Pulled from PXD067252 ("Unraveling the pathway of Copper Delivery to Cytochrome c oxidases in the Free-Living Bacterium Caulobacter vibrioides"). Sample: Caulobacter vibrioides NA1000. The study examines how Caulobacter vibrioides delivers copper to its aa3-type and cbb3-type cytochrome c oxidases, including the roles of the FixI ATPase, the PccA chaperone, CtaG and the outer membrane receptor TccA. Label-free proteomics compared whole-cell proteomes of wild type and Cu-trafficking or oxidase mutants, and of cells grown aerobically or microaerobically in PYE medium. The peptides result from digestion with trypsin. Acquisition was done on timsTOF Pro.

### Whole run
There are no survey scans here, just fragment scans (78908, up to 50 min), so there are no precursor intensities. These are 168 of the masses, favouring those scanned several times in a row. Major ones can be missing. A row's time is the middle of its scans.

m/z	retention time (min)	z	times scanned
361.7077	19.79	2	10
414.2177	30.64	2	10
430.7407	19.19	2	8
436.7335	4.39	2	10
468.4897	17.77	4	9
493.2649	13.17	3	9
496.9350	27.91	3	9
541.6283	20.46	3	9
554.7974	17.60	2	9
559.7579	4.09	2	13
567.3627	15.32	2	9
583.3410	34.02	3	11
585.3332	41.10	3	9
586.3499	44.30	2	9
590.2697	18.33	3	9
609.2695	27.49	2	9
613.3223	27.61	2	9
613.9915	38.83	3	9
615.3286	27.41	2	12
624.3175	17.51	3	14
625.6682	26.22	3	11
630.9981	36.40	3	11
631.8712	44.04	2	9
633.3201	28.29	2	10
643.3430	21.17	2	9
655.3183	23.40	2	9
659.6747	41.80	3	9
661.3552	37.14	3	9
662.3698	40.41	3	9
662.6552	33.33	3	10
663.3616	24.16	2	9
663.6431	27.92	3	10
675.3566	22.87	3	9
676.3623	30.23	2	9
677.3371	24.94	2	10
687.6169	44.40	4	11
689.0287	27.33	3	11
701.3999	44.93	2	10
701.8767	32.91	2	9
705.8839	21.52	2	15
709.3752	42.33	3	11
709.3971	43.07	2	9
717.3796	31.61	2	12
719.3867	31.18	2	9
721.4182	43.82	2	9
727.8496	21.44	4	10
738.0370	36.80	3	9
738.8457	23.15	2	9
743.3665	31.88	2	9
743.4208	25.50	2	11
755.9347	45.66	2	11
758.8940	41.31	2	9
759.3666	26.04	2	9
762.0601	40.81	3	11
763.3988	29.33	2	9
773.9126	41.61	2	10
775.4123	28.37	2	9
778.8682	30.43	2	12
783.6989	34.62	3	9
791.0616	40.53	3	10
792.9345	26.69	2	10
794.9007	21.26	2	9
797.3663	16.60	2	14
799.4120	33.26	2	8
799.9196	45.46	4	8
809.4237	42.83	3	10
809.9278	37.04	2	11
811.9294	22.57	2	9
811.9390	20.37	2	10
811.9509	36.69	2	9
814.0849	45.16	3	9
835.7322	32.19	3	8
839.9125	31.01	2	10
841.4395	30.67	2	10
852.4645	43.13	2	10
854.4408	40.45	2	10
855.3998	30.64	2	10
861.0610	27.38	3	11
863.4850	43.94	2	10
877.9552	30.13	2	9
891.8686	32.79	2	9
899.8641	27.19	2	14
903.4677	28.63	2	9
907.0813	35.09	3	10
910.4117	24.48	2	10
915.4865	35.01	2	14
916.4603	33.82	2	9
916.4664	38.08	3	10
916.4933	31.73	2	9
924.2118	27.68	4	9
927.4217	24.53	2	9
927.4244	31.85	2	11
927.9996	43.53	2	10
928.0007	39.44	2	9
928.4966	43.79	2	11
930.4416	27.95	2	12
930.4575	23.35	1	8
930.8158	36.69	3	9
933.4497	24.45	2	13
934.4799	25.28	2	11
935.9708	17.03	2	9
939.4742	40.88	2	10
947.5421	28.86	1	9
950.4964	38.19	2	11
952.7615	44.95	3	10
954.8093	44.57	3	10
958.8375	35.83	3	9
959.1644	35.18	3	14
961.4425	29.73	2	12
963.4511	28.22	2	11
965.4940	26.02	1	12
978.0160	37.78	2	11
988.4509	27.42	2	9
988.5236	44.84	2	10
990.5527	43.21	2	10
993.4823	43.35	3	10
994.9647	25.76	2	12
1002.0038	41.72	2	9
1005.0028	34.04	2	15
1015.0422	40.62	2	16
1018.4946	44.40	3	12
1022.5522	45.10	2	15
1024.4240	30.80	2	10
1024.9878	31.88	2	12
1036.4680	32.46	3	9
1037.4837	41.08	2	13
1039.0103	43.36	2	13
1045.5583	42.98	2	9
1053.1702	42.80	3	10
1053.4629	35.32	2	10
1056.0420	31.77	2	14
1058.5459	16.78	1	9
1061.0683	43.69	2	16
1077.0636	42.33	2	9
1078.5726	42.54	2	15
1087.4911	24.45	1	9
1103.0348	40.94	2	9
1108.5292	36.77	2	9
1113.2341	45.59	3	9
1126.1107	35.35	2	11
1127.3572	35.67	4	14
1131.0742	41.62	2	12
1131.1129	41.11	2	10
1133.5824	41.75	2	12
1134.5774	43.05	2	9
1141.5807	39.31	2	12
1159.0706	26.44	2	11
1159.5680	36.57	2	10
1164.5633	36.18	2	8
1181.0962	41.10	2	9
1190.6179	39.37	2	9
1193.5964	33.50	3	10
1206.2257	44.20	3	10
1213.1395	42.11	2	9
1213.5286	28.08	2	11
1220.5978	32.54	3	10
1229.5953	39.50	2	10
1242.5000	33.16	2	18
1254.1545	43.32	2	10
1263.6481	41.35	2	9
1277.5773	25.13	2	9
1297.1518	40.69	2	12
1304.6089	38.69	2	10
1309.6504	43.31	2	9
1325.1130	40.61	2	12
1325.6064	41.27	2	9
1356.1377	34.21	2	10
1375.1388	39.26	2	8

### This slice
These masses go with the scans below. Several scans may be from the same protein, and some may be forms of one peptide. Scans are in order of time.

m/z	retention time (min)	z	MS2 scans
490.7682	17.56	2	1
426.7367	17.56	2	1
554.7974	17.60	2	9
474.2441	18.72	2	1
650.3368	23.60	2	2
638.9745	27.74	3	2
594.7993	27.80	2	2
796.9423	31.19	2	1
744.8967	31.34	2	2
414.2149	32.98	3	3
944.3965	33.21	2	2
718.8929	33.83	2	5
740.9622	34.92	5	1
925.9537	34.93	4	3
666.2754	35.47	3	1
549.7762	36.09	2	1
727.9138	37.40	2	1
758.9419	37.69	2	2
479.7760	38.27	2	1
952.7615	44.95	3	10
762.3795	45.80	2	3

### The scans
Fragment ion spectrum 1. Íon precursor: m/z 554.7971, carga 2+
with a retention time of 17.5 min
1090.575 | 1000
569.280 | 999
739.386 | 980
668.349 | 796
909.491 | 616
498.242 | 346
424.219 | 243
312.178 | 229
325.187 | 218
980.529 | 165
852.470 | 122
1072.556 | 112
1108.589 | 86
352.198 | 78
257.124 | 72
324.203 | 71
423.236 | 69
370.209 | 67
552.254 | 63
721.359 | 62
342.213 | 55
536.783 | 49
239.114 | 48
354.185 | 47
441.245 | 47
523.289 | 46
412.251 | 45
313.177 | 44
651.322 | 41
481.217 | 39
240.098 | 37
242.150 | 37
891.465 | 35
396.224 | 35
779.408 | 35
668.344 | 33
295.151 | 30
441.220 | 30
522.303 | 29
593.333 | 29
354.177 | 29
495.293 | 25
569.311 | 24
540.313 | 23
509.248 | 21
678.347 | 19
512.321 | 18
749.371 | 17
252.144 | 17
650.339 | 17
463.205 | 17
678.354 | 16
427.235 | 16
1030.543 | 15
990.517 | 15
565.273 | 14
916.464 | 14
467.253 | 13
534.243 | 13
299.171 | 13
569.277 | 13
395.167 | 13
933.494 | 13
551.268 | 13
Fragment assignments: y2 +HR 312.178 | y3 +E 441.220 | y4 +G 498.242 | y5 +A 569.280 | y6 +V 668.349 | y7 +A 739.386 | y8 +L 852.470 | y9 +G 909.491 | y10 +A 980.529 | b3 +QAG 257.124 | b4 +L 370.209 | b5 +A 441.245 | b6 +V 540.313 | y2-NH3 295.151 | y4-NH3 481.217 | y5-H2O 551.268 | y5-NH3 552.254 | y6-H2O 650.339 | y6-NH3 651.322 | b3-H2O 239.114 | b3-NH3 240.098 | b4-H2O 352.198 | b5-H2O 423.236 | b5-NH3 424.219 | b6-H2O 522.303 | b6-NH3 523.289 | b9-H2O 779.408 | b10-H2O 916.464 | a4 342.213 | a6 512.321 | p 1108.589 | internal AGL 242.150 | internal AVAG 299.171 | internal AGEH 395.167
Proposed sequence: QAGLAVAGEHR - 99%
Protein: TonB accessory protein exbB (exbB, A0A0H3CAE9)

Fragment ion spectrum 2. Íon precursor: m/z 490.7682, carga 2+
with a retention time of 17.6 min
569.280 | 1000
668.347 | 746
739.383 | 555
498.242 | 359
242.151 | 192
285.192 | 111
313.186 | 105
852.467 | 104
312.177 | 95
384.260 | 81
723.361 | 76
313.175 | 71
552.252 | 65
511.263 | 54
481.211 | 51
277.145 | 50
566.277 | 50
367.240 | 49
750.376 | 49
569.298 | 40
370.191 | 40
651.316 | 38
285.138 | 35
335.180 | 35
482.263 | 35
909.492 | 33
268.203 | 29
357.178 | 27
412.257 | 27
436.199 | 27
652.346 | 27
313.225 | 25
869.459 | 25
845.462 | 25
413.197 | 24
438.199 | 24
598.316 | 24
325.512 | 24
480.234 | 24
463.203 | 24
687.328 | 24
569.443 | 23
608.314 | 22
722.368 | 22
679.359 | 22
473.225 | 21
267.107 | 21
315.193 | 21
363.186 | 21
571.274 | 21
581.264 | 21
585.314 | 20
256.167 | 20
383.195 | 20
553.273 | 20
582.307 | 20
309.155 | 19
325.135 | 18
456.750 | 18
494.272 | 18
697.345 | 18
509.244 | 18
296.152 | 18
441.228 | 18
Relative to scan 1, the neutral mass is about 128.06 Da lighter. The peaks in common include scan 1's y2, y3, y4, y5, y6, y7, y8 and y9. Shifted by that mass: that scan's b4 to 242.151 (b3 here), b5 to 313.186 (b4 here), b6 to 412.257 (b5 here).
Fragment assignments: y2 +HR 312.177 | y3 +E 441.228 | y4 +G 498.242 | y5 +A 569.280 | y5 2+ 285.138 | y6 +V 668.347 | y7 +A 739.383 | y7 2+ 370.191 | y8 +L 852.467 | y9 +G 909.492 | b3 +AGL 242.151 | b4 +A 313.186 | b5 +V 412.257 | y4-H2O 480.234 | y4-NH3 481.211 | y5-NH3 552.252 | y6-NH3 651.316 | y7-NH3 722.368 | a4 285.192 | a5 384.260 | p-NH3 2+ 482.263 | internal EH 267.107 | internal VAGE 357.178
Proposed sequence: AGLAVAGEHR - 99%
Protein: TonB accessory protein exbB (exbB, A0A0H3CAE9)

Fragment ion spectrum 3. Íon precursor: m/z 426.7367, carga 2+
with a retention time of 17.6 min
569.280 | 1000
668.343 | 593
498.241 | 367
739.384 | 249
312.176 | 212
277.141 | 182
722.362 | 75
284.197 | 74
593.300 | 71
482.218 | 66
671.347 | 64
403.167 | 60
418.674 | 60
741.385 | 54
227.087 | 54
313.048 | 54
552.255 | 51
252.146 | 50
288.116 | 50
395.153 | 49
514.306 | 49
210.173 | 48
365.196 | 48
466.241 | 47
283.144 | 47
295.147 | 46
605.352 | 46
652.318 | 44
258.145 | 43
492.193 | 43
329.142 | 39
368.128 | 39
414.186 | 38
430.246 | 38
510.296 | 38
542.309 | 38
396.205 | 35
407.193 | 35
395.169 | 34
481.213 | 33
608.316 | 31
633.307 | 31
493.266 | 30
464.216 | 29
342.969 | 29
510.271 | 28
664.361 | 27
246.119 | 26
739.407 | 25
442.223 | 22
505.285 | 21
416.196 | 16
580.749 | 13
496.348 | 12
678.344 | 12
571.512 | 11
Relative to scan 2, the neutral mass is about 128.06 Da lighter. Shared peaks include scan 2's y2, y4, y5, y6 and y7. Moved by the same mass: scan 2's b5 to 284.197 (b3 here).
Fragment assignments: y2 +HR 312.176 | y4 +GE 498.241 | y5 +A 569.280 | y6 +V 668.343 | y7 +A 739.384 | b3 +LAV 284.197 | y2-NH3 295.147 | y4-NH3 481.213 | y5-NH3 552.255 | y7-NH3 722.362 | internal AGEH 395.169
Proposed sequence: LAVAGEHR - 99%
Protein: TonB accessory protein exbB (exbB, A0A0H3CAE9)

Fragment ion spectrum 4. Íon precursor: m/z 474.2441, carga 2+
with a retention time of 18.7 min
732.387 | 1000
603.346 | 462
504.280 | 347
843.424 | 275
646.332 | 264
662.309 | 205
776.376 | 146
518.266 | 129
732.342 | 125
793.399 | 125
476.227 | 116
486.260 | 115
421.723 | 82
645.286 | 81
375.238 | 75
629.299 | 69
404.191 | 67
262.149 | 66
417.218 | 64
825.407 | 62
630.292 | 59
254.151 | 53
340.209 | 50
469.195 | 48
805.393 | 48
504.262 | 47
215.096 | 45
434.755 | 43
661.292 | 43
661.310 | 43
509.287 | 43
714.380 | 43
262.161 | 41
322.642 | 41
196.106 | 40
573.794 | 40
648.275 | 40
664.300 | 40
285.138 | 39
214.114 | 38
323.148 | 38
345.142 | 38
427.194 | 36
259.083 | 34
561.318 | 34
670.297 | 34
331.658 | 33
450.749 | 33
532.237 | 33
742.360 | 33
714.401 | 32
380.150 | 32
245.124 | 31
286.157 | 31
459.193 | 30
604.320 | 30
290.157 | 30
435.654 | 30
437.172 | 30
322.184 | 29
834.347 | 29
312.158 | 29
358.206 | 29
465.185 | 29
Fragment assignments: y2 +SR 262.149 | y3 +L 375.238 | y4 +E 504.280 | y5 +V 603.346 | y6 +E 732.387 | b3 +SQE 345.142 | y2-NH3 245.124 | y3-NH3 358.206 | y4-H2O 486.260 | y6-H2O 714.380 | y7-NH3 843.424 | y7-H2O 2+ 421.723
Proposed sequence: SQEVELSR - 99%
Protein: TonB accessory protein exbB (exbB, A0A0H3CAE9)

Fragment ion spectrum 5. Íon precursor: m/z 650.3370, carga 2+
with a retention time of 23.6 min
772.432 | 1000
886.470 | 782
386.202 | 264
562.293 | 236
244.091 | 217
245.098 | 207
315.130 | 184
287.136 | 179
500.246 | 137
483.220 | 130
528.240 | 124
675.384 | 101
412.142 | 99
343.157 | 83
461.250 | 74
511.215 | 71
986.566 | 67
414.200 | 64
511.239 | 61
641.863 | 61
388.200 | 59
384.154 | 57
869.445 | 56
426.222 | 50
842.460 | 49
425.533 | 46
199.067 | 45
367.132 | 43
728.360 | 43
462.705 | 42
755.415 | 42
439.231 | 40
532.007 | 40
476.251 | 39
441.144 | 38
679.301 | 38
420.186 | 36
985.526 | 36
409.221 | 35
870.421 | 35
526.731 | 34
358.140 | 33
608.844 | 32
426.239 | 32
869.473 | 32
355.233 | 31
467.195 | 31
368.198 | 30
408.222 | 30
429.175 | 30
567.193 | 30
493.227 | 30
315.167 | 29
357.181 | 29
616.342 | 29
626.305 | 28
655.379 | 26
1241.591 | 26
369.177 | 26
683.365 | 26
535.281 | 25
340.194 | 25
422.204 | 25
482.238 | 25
Fragment assignments: y4 461.250 | y5 +T 562.293 | y6 +I 675.384 | y7 +P 772.432 | y8 +N 886.470 | y9 +V 985.526 | b3 +AGD 244.091 | b4 +A 315.130 | b5 +V 414.200 | b6 +N 528.240 | y7-NH3 755.415 | y8-NH3 869.445 | b6-NH3 511.215 | a4 287.136 | a5 386.202 | a6 500.246
Proposed sequence: AGDAVNPITTNAR - 99%
Protein: Phosphoesterase (CCNA_01190, A0A0H3C7I9)

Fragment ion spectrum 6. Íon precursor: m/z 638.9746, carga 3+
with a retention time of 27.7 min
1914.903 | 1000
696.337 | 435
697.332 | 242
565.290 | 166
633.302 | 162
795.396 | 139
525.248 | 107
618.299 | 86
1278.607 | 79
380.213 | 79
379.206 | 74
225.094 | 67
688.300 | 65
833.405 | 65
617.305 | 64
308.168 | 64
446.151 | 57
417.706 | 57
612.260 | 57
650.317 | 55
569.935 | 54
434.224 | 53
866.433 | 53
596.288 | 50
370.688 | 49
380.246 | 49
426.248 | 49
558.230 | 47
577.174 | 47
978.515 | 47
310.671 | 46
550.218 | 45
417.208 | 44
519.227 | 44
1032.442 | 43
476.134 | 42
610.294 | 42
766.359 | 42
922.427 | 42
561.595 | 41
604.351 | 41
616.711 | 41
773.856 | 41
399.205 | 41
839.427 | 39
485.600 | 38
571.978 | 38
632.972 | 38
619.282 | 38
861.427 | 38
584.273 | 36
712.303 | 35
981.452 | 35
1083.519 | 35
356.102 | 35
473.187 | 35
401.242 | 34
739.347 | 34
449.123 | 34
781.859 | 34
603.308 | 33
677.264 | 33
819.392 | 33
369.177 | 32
Fragment assignments: y8 833.405 | y8 2+ 417.208 | y10 2+ +TD 525.248 | b3 +HGL 308.168 | b4 +A 379.206 | b5 +W 565.290 | b6 +M 696.337 | b7 +V 795.396 | b8 +A 866.433 | b11 2+ +TDH 610.294 | y10-NH3 1032.442 | p-H2O 3+ 632.972 | p-NH3 3+ 633.302 | p 1914.903
Proposed sequence: HGLAWMVATDHGGPNHSK - 90%
Protein: Phosphoesterase (CCNA_01190, A0A0H3C7I9)

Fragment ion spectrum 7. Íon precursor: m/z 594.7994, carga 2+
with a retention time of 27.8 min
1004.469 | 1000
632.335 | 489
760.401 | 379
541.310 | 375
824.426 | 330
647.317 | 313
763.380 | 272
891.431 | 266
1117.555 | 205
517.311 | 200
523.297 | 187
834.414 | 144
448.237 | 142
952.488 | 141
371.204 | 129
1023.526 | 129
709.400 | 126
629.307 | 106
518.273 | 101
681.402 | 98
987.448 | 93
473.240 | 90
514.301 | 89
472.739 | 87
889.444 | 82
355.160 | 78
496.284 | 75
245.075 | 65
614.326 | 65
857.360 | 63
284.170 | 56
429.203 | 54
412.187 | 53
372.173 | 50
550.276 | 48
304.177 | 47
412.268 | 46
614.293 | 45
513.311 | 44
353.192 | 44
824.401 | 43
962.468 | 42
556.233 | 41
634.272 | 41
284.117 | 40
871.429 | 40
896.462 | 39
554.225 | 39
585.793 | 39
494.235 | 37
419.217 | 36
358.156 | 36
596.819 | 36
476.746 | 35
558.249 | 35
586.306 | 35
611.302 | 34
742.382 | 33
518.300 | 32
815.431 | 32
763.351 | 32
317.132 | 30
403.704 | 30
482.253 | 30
Fragment assignments: y2 +HK 284.170 | y3 +S 371.204 | y4 +F 518.273 | y5 +E 647.317 | y6 +L 760.401 | y7 +E 889.444 | y8 +N(+0.98) 1004.469 | y9 +L 1117.555 | b4 429.203 | y3-H2O 353.192 | y5-H2O 629.307 | y7-H2O 871.429 | y8-NH3 987.448 | y9-H2O 2+ 550.276 | p-H2O 2+ 585.793
Proposed sequence: ALN(+0.98)ELEFSHK - 99%
Protein: Large ribosomal subunit protein uL22 (rplV, Q9A8U8)

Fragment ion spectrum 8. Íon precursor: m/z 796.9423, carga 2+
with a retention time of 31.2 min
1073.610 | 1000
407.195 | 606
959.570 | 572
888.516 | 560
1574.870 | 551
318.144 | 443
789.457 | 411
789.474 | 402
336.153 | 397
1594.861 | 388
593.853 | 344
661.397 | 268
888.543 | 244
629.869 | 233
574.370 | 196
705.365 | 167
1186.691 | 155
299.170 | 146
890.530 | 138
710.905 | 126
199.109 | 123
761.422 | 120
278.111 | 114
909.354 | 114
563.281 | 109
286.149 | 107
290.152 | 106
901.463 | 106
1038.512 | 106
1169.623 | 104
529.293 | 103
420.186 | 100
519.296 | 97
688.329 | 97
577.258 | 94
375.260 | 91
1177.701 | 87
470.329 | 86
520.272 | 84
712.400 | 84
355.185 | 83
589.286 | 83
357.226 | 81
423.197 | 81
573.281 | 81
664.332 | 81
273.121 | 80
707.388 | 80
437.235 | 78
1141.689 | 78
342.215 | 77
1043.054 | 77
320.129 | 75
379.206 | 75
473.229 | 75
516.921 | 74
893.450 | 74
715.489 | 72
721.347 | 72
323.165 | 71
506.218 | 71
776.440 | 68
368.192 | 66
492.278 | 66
Fragment assignments: y5 574.370 | y6 +S 661.397 | y7 +Q 789.457 | y8 +V 888.516 | y9 +A 959.570 | y10 +N 1073.610 | y11 +I 1186.691 | y11 2+ 593.853 | y13 2+ +YA 710.905 | y14 2+ +T 761.422 | b3 +ATY 336.153 | b4 +A 407.195 | b5 +I 520.272 | b7 +NA 705.365 | y3-NH3 357.226 | b3-H2O 318.144 | b7-NH3 688.329 | internal AIN 299.170
Proposed sequence: ATYAINAVQSSLAKR - 99%
Protein: TonB accessory protein exbB (exbB, A0A0H3CAE9)

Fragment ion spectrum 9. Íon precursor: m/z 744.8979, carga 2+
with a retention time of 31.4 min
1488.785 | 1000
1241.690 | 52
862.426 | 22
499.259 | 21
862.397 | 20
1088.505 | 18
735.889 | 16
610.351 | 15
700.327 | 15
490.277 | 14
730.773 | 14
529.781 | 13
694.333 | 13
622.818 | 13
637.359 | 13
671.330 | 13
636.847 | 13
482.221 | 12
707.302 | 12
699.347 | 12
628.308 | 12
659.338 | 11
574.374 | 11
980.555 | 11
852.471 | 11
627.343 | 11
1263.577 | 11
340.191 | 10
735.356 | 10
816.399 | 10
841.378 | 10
Fragment assignments: b4 499.259 | b5 +E 628.308 | b6 +A 699.347 | b7 +Y 862.397 | b9 +PE 1088.505 | y5-NH3 610.351 | y10-NH3 2+ 622.818 | p-H2O 2+ 735.889 | p 1488.785
Proposed sequence: LNRDEAYPELLR - 90%
Protein: Phosphoesterase (CCNA_01190, A0A0H3C7I9)

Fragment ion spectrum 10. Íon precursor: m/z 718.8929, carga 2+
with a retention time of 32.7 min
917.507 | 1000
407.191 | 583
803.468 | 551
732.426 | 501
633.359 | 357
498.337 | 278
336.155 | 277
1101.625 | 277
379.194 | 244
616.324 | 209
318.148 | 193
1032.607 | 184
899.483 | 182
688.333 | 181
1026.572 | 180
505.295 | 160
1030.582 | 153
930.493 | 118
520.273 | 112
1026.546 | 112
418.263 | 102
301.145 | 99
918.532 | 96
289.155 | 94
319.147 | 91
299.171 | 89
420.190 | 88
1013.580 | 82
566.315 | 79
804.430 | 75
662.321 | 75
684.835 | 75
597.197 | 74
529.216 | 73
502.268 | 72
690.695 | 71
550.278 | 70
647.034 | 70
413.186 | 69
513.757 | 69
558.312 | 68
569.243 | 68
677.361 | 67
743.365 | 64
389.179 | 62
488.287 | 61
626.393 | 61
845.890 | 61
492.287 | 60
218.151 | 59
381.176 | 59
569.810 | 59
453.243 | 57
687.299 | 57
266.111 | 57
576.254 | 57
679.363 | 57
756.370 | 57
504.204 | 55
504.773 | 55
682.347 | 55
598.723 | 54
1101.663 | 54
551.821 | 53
Relative to scan 8, this peptide measures about 156.10 Da lighter. Recurring here: scan 8's b3, b4 and b5. Shifted by that mass: scan 8's y5 to 418.263 (y4 here), y6 to 505.295 (y5 here), y7 to 633.359 (y6 here), y8 to 732.426 (y7 here), y9 to 803.468 (y8 here).
Fragment assignments: y2 +AK 218.151 | y4 +SL 418.263 | y5 +S 505.295 | y6 +Q 633.359 | y7 +V 732.426 | y8 +A 803.468 | y9 +N 917.507 | y10 +I 1030.582 | y11 +A 1101.625 | b3 +ATY 336.155 | b4 +A 407.191 | b5 +I 520.273 | b8 +NAV 804.430 | y6-NH3 616.324 | y9-H2O 899.483 | y10-NH3 1013.580 | b3-H2O 318.148 | b4-H2O 389.179 | b5-H2O 502.268 | b7-NH3 688.333 | a4 379.194 | internal AIN 299.171
Proposed sequence: ATYAINAVQSSLAK - 99%
Protein: TonB accessory protein exbB (exbB, A0A0H3CAE9)

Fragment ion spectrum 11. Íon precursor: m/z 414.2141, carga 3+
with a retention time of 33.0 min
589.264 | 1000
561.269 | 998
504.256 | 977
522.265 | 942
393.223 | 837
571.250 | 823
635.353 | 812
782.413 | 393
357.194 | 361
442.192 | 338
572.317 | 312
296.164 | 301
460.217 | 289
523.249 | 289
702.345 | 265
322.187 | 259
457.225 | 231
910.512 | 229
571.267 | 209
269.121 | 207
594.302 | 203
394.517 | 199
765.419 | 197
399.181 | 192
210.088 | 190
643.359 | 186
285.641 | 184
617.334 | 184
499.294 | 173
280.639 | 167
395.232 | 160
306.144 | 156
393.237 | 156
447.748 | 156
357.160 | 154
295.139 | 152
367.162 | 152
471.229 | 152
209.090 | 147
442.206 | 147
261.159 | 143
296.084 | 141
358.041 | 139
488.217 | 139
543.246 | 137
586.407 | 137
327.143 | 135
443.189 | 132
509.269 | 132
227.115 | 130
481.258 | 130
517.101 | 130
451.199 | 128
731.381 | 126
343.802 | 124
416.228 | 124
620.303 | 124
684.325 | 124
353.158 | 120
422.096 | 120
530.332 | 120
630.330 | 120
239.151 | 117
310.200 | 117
Fragment assignments: y2 +FR 322.187 | y3 +A 393.223 | y4 +E 522.265 | y5 +L 635.353 | y6 +F 782.413 | y7 +K 910.512 | y4-H2O 504.256 | y5-H2O 617.334 | b4-NH3 442.192 | b5-NH3 589.264 | b6-NH3 702.345
Proposed sequence: QSDKFLEAFR - 99%
Protein: TonB accessory protein exbB (exbB, A0A0H3CAE9)

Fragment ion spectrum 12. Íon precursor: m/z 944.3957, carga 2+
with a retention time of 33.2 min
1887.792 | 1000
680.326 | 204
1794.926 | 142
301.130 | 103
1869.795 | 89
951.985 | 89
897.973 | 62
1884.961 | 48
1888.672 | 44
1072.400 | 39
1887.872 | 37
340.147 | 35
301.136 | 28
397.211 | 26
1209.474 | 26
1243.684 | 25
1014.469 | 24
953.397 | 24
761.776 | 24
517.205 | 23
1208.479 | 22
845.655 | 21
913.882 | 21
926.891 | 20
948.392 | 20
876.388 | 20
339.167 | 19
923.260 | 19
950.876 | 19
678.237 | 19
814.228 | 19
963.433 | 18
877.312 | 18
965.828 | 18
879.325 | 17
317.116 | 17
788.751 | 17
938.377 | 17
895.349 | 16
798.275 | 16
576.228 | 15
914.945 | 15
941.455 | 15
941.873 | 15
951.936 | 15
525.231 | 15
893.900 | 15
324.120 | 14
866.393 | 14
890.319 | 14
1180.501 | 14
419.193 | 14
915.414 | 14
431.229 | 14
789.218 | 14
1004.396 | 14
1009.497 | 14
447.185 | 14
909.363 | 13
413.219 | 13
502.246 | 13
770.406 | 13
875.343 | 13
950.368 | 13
Fragment assignments: y3 +YSK 397.211 | y6 +PGE 680.326 | y7 +W 866.393 | b2 +HY 301.130 | b4 +TD 517.205 | b10 1208.479 | p 1887.792 | b10 isotope 1209.474
Proposed sequence: HYTDGGEDFWPGEYSK - 90%
Protein: Phosphoesterase (CCNA_01190, A0A0H3C7I9)

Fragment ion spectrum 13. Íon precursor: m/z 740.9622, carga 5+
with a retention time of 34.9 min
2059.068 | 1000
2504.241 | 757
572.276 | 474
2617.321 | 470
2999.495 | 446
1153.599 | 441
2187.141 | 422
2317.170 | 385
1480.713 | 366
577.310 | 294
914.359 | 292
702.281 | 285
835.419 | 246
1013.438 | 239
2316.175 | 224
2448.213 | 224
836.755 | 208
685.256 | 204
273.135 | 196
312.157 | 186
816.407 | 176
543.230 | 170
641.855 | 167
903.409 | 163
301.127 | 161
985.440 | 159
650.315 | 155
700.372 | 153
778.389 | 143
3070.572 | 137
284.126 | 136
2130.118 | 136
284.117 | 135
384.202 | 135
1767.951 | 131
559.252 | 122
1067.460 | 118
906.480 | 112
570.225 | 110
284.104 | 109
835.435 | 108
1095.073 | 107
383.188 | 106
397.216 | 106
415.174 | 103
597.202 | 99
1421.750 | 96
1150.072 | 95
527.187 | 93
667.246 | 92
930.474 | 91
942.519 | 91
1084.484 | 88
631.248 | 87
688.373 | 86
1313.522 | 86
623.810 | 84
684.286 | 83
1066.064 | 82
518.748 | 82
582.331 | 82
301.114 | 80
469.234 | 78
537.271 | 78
Fragment assignments: y5 572.276 | y6 +K 700.372 | y11 1153.599 | y11 2+ 577.310 | y17 1767.951 | y20 +PGH 2059.068 | y21 +A 2130.118 | y22 +G 2187.141 | y23 +E 2316.175 | y24 3+ +M 816.407 | y25 +G 2504.241 | y25 3+ 835.419 | y26 +I 2617.321 | y30 2999.495 | y31 +A 3070.572 | b2 +NW 301.127 | b3 +N 415.174 | b5 +DT 631.248 | b6 +A 702.281 | b8 +PD 914.359 | b9 +V 1013.438 | b10 +A 1084.484 | y23-NH3 2+ 1150.072 | b2-NH3 284.104 | b6-H2O 684.286 | b6-NH3 685.256 | b10-NH3 1067.460 | a2 273.135 | a9 985.440 | internal APD 284.126 | internal QGD 301.114 | internal PDV 312.157 | y23 isotope 2317.170
Proposed sequence: NWNDTAPDVAIGMEGAPGHQASSLKPDGALKPQGDR - 90%
Protein: Phosphoesterase (CCNA_01190, A0A0H3C7I9)

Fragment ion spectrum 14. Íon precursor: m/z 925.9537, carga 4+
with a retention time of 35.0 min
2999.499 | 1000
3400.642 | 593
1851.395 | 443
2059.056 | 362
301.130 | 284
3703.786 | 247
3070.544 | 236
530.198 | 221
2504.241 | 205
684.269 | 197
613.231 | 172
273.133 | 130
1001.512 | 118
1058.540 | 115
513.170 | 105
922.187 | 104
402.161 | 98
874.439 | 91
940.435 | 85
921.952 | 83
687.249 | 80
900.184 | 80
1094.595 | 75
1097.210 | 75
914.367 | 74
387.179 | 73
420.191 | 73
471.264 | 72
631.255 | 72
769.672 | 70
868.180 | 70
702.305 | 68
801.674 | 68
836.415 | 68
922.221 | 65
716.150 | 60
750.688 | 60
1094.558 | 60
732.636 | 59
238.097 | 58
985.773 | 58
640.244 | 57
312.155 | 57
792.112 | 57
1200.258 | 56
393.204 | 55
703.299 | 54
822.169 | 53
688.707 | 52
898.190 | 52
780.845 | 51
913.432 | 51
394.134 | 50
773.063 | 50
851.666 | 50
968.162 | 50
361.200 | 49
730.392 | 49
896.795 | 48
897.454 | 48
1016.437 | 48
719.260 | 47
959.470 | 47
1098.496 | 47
Same neutral mass as scan 13, at another charge and at about the same time. Recurring here: scan 13's b2, b5, b8, y20, y25, y30 and y31.
Fragment assignments: y9 2+ 471.264 | y20 2059.056 | y25 2504.241 | y27 3+ +AI 896.795 | y29 3+ +DV 968.162 | y30 +P 2999.499 | y31 +A 3070.544 | y34 +NDT 3400.642 | b2 +NW 301.130 | b4 +ND 530.198 | b5 +T 631.255 | b8 +APD 914.367 | b4-NH3 513.170 | b5-H2O 613.231 | b6-H2O 684.269 | a2 273.133 | a3 387.179 | internal PDV 312.155 | internal NDTA 402.161
Proposed sequence: NWNDTAPDVAIGMEGAPGHQASSLKPDGALKPQGDR - 90%
Protein: Phosphoesterase (CCNA_01190, A0A0H3C7I9)

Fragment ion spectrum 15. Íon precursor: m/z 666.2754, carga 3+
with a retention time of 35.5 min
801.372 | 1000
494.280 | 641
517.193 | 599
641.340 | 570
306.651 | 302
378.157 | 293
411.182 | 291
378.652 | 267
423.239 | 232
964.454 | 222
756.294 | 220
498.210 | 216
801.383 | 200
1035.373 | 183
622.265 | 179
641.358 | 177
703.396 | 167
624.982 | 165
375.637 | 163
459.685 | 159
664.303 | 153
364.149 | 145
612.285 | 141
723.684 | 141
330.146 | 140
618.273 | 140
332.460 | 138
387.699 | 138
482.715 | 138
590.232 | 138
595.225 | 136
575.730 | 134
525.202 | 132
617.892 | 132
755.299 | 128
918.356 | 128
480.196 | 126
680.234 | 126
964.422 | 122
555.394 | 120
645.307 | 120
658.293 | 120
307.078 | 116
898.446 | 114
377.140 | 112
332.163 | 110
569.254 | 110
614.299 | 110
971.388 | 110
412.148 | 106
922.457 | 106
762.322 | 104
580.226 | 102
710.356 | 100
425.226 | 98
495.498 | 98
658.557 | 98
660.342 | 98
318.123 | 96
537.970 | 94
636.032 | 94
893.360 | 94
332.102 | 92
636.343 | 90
Fragment assignments: y3 +FTR 423.239 | y4 +A 494.280 | y5 +F 641.340 | y6 +C(+57.02) 801.372 | y7 +Y 964.422 | y7 2+ 482.715 | b4 411.182 | b5 +S 498.210 | b7 +PC(+57.02) 755.299 | b7 2+ 378.157 | b8 +Y 918.356 | b8 2+ 459.685 | b9 2+ +D 517.193 | b5-H2O 480.196
Proposed sequence: MAHASPC(+57.02)YDYC(+57.02)FAFTR - 99%
Protein: Methyltransferase (CCNA_01748, A0A0H3C8W5)

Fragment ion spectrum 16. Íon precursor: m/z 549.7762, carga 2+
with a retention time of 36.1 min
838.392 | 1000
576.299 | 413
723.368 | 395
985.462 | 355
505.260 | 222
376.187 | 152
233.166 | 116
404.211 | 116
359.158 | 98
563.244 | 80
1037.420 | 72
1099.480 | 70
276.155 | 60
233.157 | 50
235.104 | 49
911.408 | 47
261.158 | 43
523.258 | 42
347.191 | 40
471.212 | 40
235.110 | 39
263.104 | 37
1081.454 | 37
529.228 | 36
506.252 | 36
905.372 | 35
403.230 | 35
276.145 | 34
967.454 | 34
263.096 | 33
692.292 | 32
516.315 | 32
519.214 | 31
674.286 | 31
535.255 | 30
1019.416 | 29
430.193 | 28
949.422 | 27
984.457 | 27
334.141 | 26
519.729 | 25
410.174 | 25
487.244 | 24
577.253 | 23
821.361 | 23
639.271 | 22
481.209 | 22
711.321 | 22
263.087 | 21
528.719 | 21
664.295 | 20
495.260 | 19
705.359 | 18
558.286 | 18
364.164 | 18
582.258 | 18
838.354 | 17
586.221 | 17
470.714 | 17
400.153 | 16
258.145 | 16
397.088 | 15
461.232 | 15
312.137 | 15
Fragment assignments: y2 +EK 276.155 | y3 +A 347.191 | y4 +G 404.211 | y5 +T 505.260 | y6 +A 576.299 | y7 +F 723.368 | y8 +D 838.392 | y9 +F 985.462 | b2 +LF 261.158 | b3 +D 376.187 | b4 +F 523.258 | y2-H2O 258.145 | y5-H2O 487.244 | y6-H2O 558.286 | y7-H2O 705.359 | y8-NH3 821.361 | y9-H2O 967.454 | a2 233.166 | a4 495.260 | internal FD-CO 235.110 | internal FD 263.104 | internal DFA 334.141 | internal TGAE 359.158 | internal FDFA 481.209
Proposed sequence: LFDFATGAEK - 99%
Protein: N5-carboxyaminoimidazole ribonucleotide mutase (purE, A0A0H3CC72)

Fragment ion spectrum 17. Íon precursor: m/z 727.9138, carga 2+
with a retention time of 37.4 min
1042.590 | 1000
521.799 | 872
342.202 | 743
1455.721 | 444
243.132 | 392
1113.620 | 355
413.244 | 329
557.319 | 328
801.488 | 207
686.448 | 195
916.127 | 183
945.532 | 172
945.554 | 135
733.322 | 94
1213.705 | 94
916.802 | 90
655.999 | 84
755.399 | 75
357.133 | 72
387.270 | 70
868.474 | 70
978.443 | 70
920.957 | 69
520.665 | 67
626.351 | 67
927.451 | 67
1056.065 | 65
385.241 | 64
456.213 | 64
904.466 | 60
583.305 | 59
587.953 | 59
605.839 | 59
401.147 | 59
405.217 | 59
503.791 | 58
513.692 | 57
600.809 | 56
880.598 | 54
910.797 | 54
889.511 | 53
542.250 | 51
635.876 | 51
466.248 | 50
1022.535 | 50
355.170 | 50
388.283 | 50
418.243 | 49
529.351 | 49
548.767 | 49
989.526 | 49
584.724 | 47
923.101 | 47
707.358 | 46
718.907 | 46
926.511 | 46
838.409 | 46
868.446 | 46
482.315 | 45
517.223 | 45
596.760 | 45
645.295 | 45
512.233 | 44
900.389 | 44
Fragment assignments: y3 +VIR 387.270 | y6 +VTV 686.448 | y7 +D 801.488 | y9 +GS 945.532 | y10 +P 1042.590 | y10 2+ 521.799 | y11 +A 1113.620 | y11 2+ 557.319 | b2 +LE 243.132 | b3 +V 342.202 | b4 +A 413.244 | b9 868.446 | p-H2O 2+ 718.907
Proposed sequence: LEVAPGSDVTVVIR - 99%
Protein: Phosphoesterase (CCNA_01190, A0A0H3C7I9)

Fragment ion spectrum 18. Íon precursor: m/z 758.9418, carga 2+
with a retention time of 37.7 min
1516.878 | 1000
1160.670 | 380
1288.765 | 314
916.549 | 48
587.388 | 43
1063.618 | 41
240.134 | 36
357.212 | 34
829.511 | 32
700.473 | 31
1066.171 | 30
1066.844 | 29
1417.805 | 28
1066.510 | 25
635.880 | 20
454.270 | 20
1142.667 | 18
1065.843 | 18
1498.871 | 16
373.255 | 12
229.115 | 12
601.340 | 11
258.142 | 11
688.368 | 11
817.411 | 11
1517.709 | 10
Fragment assignments: y3 +VVR 373.255 | y5 +TI 587.388 | y6 +I 700.473 | y7 +E 829.511 | y8 +S 916.549 | y9 +F 1063.618 | y10 +P 1160.670 | y11 +K 1288.765 | y12 +E 1417.805 | b3 +VEK 357.212 | b4 +P 454.270 | b5 +F 601.340 | b6 +S 688.368 | b7 +E 817.411 | y10-H2O 1142.667 | y11-H2O 2+ 635.880 | p 1516.878
Proposed sequence: VEKPFSEITIVVR - 99%
Protein: Large ribosomal subunit protein uL22 (rplV, Q9A8U8)

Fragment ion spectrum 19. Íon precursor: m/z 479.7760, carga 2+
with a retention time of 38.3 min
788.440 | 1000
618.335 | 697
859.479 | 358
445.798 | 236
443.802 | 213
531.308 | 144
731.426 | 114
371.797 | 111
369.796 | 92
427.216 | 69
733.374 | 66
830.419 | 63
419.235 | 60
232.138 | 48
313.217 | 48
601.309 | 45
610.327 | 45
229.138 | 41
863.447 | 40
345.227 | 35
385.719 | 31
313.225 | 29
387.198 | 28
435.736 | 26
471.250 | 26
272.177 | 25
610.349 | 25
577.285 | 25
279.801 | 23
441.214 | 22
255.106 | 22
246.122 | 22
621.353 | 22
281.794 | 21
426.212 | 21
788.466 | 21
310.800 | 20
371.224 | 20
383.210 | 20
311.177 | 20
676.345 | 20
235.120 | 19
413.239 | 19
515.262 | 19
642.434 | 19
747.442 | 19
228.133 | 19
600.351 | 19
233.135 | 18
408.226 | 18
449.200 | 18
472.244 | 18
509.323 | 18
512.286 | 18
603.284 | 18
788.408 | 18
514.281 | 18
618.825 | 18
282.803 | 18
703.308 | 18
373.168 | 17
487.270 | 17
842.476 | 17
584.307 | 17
Fragment assignments: y2 +GR 232.138 | y3 +L 345.227 | y4 +W 531.308 | y5 +S 618.335 | y6 +L 731.426 | y7 +G 788.440 | y8 +A 859.479 | b3 +VAG 228.133 | y4-NH3 514.281 | y5-NH3 601.309 | y7-H2O 2+ 385.719
Proposed sequence: VAGLSWLGR - 99%
Protein: Methyltransferase (CCNA_01748, A0A0H3C8W5)

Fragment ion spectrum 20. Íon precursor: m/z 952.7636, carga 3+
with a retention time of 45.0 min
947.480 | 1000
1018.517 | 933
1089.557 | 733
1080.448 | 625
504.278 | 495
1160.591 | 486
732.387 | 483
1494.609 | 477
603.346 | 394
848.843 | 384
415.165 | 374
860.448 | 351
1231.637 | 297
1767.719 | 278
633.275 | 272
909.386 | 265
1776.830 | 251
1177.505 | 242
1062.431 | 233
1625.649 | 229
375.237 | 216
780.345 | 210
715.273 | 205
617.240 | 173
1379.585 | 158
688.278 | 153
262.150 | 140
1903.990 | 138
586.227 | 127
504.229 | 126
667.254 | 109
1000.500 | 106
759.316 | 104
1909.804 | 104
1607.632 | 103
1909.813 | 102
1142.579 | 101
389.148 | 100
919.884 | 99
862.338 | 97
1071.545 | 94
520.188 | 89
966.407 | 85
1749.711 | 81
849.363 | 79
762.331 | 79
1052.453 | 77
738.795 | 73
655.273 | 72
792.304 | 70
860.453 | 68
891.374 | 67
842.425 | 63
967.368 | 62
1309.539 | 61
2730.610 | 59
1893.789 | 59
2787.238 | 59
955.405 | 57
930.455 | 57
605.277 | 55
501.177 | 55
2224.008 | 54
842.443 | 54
Compared with scan 4, this peptide measures about 1908.80 Da heavier. Recurring here: that scan's y2, y3, y4, y5 and y6.
Fragment assignments: y2 +SR 262.150 | y3 +L 375.237 | y4 +E 504.278 | y5 +V 603.346 | y6 +E 732.387 | y7 +Q 860.448 | y8 +S 947.480 | y9 +A 1018.517 | y10 +A 1089.557 | y11 +A 1160.591 | y12 +A 1231.637 | y17 1776.830 | y21 2224.008 | b5 504.229 | b6 +E 633.275 | b7 +F 780.345 | b8 +E 909.386 | b9 +G 966.407 | b10 +N 1080.448 | b11 +P 1177.505 | b13 +MA 1379.585 | b14 +D 1494.609 | b15 +M 1625.649 | b17 +AA 1767.719 | b19 +AA 1909.804 | y7-H2O 842.443 | y8-NH3 930.455 | y9-H2O 1000.500 | y10-H2O 1071.545 | y11-H2O 1142.579 | b7-H2O 762.331 | b8-H2O 891.374 | b10-H2O 1062.431 | b15-H2O 1607.632 | b17-H2O 1749.711 | a6 605.277 | a10 1052.453 | internal ADMA 389.148 | internal PMAD 415.165 | internal PMADMA 617.240
Proposed sequence: ISSSEEFEGNPMADMAAAASQEVELSR - 99%
Protein: TonB accessory protein exbB (exbB, A0A0H3CAE9)

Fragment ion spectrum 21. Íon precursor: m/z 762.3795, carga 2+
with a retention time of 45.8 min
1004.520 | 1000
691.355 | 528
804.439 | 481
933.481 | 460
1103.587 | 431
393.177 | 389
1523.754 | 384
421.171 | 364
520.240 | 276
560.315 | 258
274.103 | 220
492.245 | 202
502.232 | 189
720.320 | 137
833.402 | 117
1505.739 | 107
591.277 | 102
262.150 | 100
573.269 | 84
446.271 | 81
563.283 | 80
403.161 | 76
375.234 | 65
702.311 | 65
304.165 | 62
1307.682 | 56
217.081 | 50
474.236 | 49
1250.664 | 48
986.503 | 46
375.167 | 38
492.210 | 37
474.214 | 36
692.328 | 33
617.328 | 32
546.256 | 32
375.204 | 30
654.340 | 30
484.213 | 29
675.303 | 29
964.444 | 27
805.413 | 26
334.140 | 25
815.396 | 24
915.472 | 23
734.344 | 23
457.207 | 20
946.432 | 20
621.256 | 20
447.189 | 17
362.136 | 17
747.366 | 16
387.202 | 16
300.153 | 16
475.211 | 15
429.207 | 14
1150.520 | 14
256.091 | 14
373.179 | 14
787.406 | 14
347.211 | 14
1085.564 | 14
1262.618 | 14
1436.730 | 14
Fragment assignments: y2 +SR 262.150 | y3 +I 375.234 | y4 +A 446.271 | y5 +N 560.315 | y6 +M 691.355 | y7 +L 804.439 | y8 +E 933.481 | y9 +A 1004.520 | y10 +V 1103.587 | y11 +F 1250.664 | y12 +G 1307.682 | y12 2+ 654.340 | y13 +E 1436.730 | b2 +SE 217.081 | b3 +G 274.103 | b4 +F 421.171 | b5 +V 520.240 | b6 +A 591.277 | b7 +E 720.320 | b8 +L 833.402 | b9 +M 964.444 | b12 +NAI 1262.618 | y7-NH3 787.406 | y8-H2O 915.472 | y9-H2O 986.503 | b3-H2O 256.091 | b4-H2O 403.161 | b5-H2O 502.232 | b6-H2O 573.269 | b7-H2O 702.311 | b8-H2O 815.396 | b9-H2O 946.432 | a4 393.177 | a5 492.245 | a6 563.283 | a7 692.328 | a8 805.413 | p 1523.754 | internal VAE 300.153 | internal GFV 304.165 | internal EGF 334.140 | internal GFVA 375.204
Proposed sequence: SEGFVAELMNAISR - 99%
Protein: TonB accessory protein exbB (exbB, A0A0H3CAE9)

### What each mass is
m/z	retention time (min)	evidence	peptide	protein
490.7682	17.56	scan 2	AGLAVAGEHR	exbB
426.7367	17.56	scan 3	LAVAGEHR	exbB
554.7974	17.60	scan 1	QAGLAVAGEHR	exbB
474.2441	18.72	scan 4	SQEVELSR	exbB
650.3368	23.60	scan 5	AGDAVNPITTNAR	Phosphoesterase (A0A0H3C7I9)
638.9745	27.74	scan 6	HGLAWMVATDHGGPNHSK	Phosphoesterase (A0A0H3C7I9)
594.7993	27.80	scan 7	ALN(+0.98)ELEFSHK	rplV
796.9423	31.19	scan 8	ATYAINAVQSSLAKR	exbB
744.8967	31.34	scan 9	LNRDEAYPELLR	Phosphoesterase (A0A0H3C7I9)
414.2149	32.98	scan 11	QSDKFLEAFR	exbB
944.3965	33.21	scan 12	HYTDGGEDFWPGEYSK	Phosphoesterase (A0A0H3C7I9)
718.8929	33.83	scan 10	ATYAINAVQSSLAK	exbB
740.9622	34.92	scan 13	NWNDTAPDVAIGMEGAPGHQASSLKPDGALKPQGDR	Phosphoesterase (A0A0H3C7I9)
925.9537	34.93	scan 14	NWNDTAPDVAIGMEGAPGHQASSLKPDGALKPQGDR	Phosphoesterase (A0A0H3C7I9)
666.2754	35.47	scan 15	MAHASPC(+57.02)YDYC(+57.02)FAFTR	Methyltransferase (A0A0H3C8W5)
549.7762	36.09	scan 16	LFDFATGAEK	purE
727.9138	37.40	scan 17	LEVAPGSDVTVVIR	Phosphoesterase (A0A0H3C7I9)
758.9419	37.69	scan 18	VEKPFSEITIVVR	rplV
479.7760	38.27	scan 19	VAGLSWLGR	Methyltransferase (A0A0H3C8W5)
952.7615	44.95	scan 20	ISSSEEFEGNPMADMAAAASQEVELSR	exbB
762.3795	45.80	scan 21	SEGFVAELMNAISR	exbB

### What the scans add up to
- Scans 1, 2, 3, 4, 8, 10, 11, 20 and 21: 9 peptides of TonB accessory protein exbB (exbB, A0A0H3CAE9). These scans cover residues 121-130, 141-178, 185-199 and 283-296 of its 302 residues.
- Scans 5, 6, 9, 12, 13, 14 and 17: 6 peptides of Phosphoesterase (CCNA_01190, A0A0H3C7I9). These scans cover residues 89-101, 106-135, 239-274, 318-333 and 382-395 of its 509 residues.
- Scans 7 and 18: 2 peptides of Large ribosomal subunit protein uL22 (rplV, Q9A8U8). These scans cover residues 44-53 and 108-120 of its 126 residues.
- Scans 15 and 19: 2 peptides of Methyltransferase (CCNA_01748, A0A0H3C8W5). These scans cover residues 11-19 and 255-270 of its 309 residues.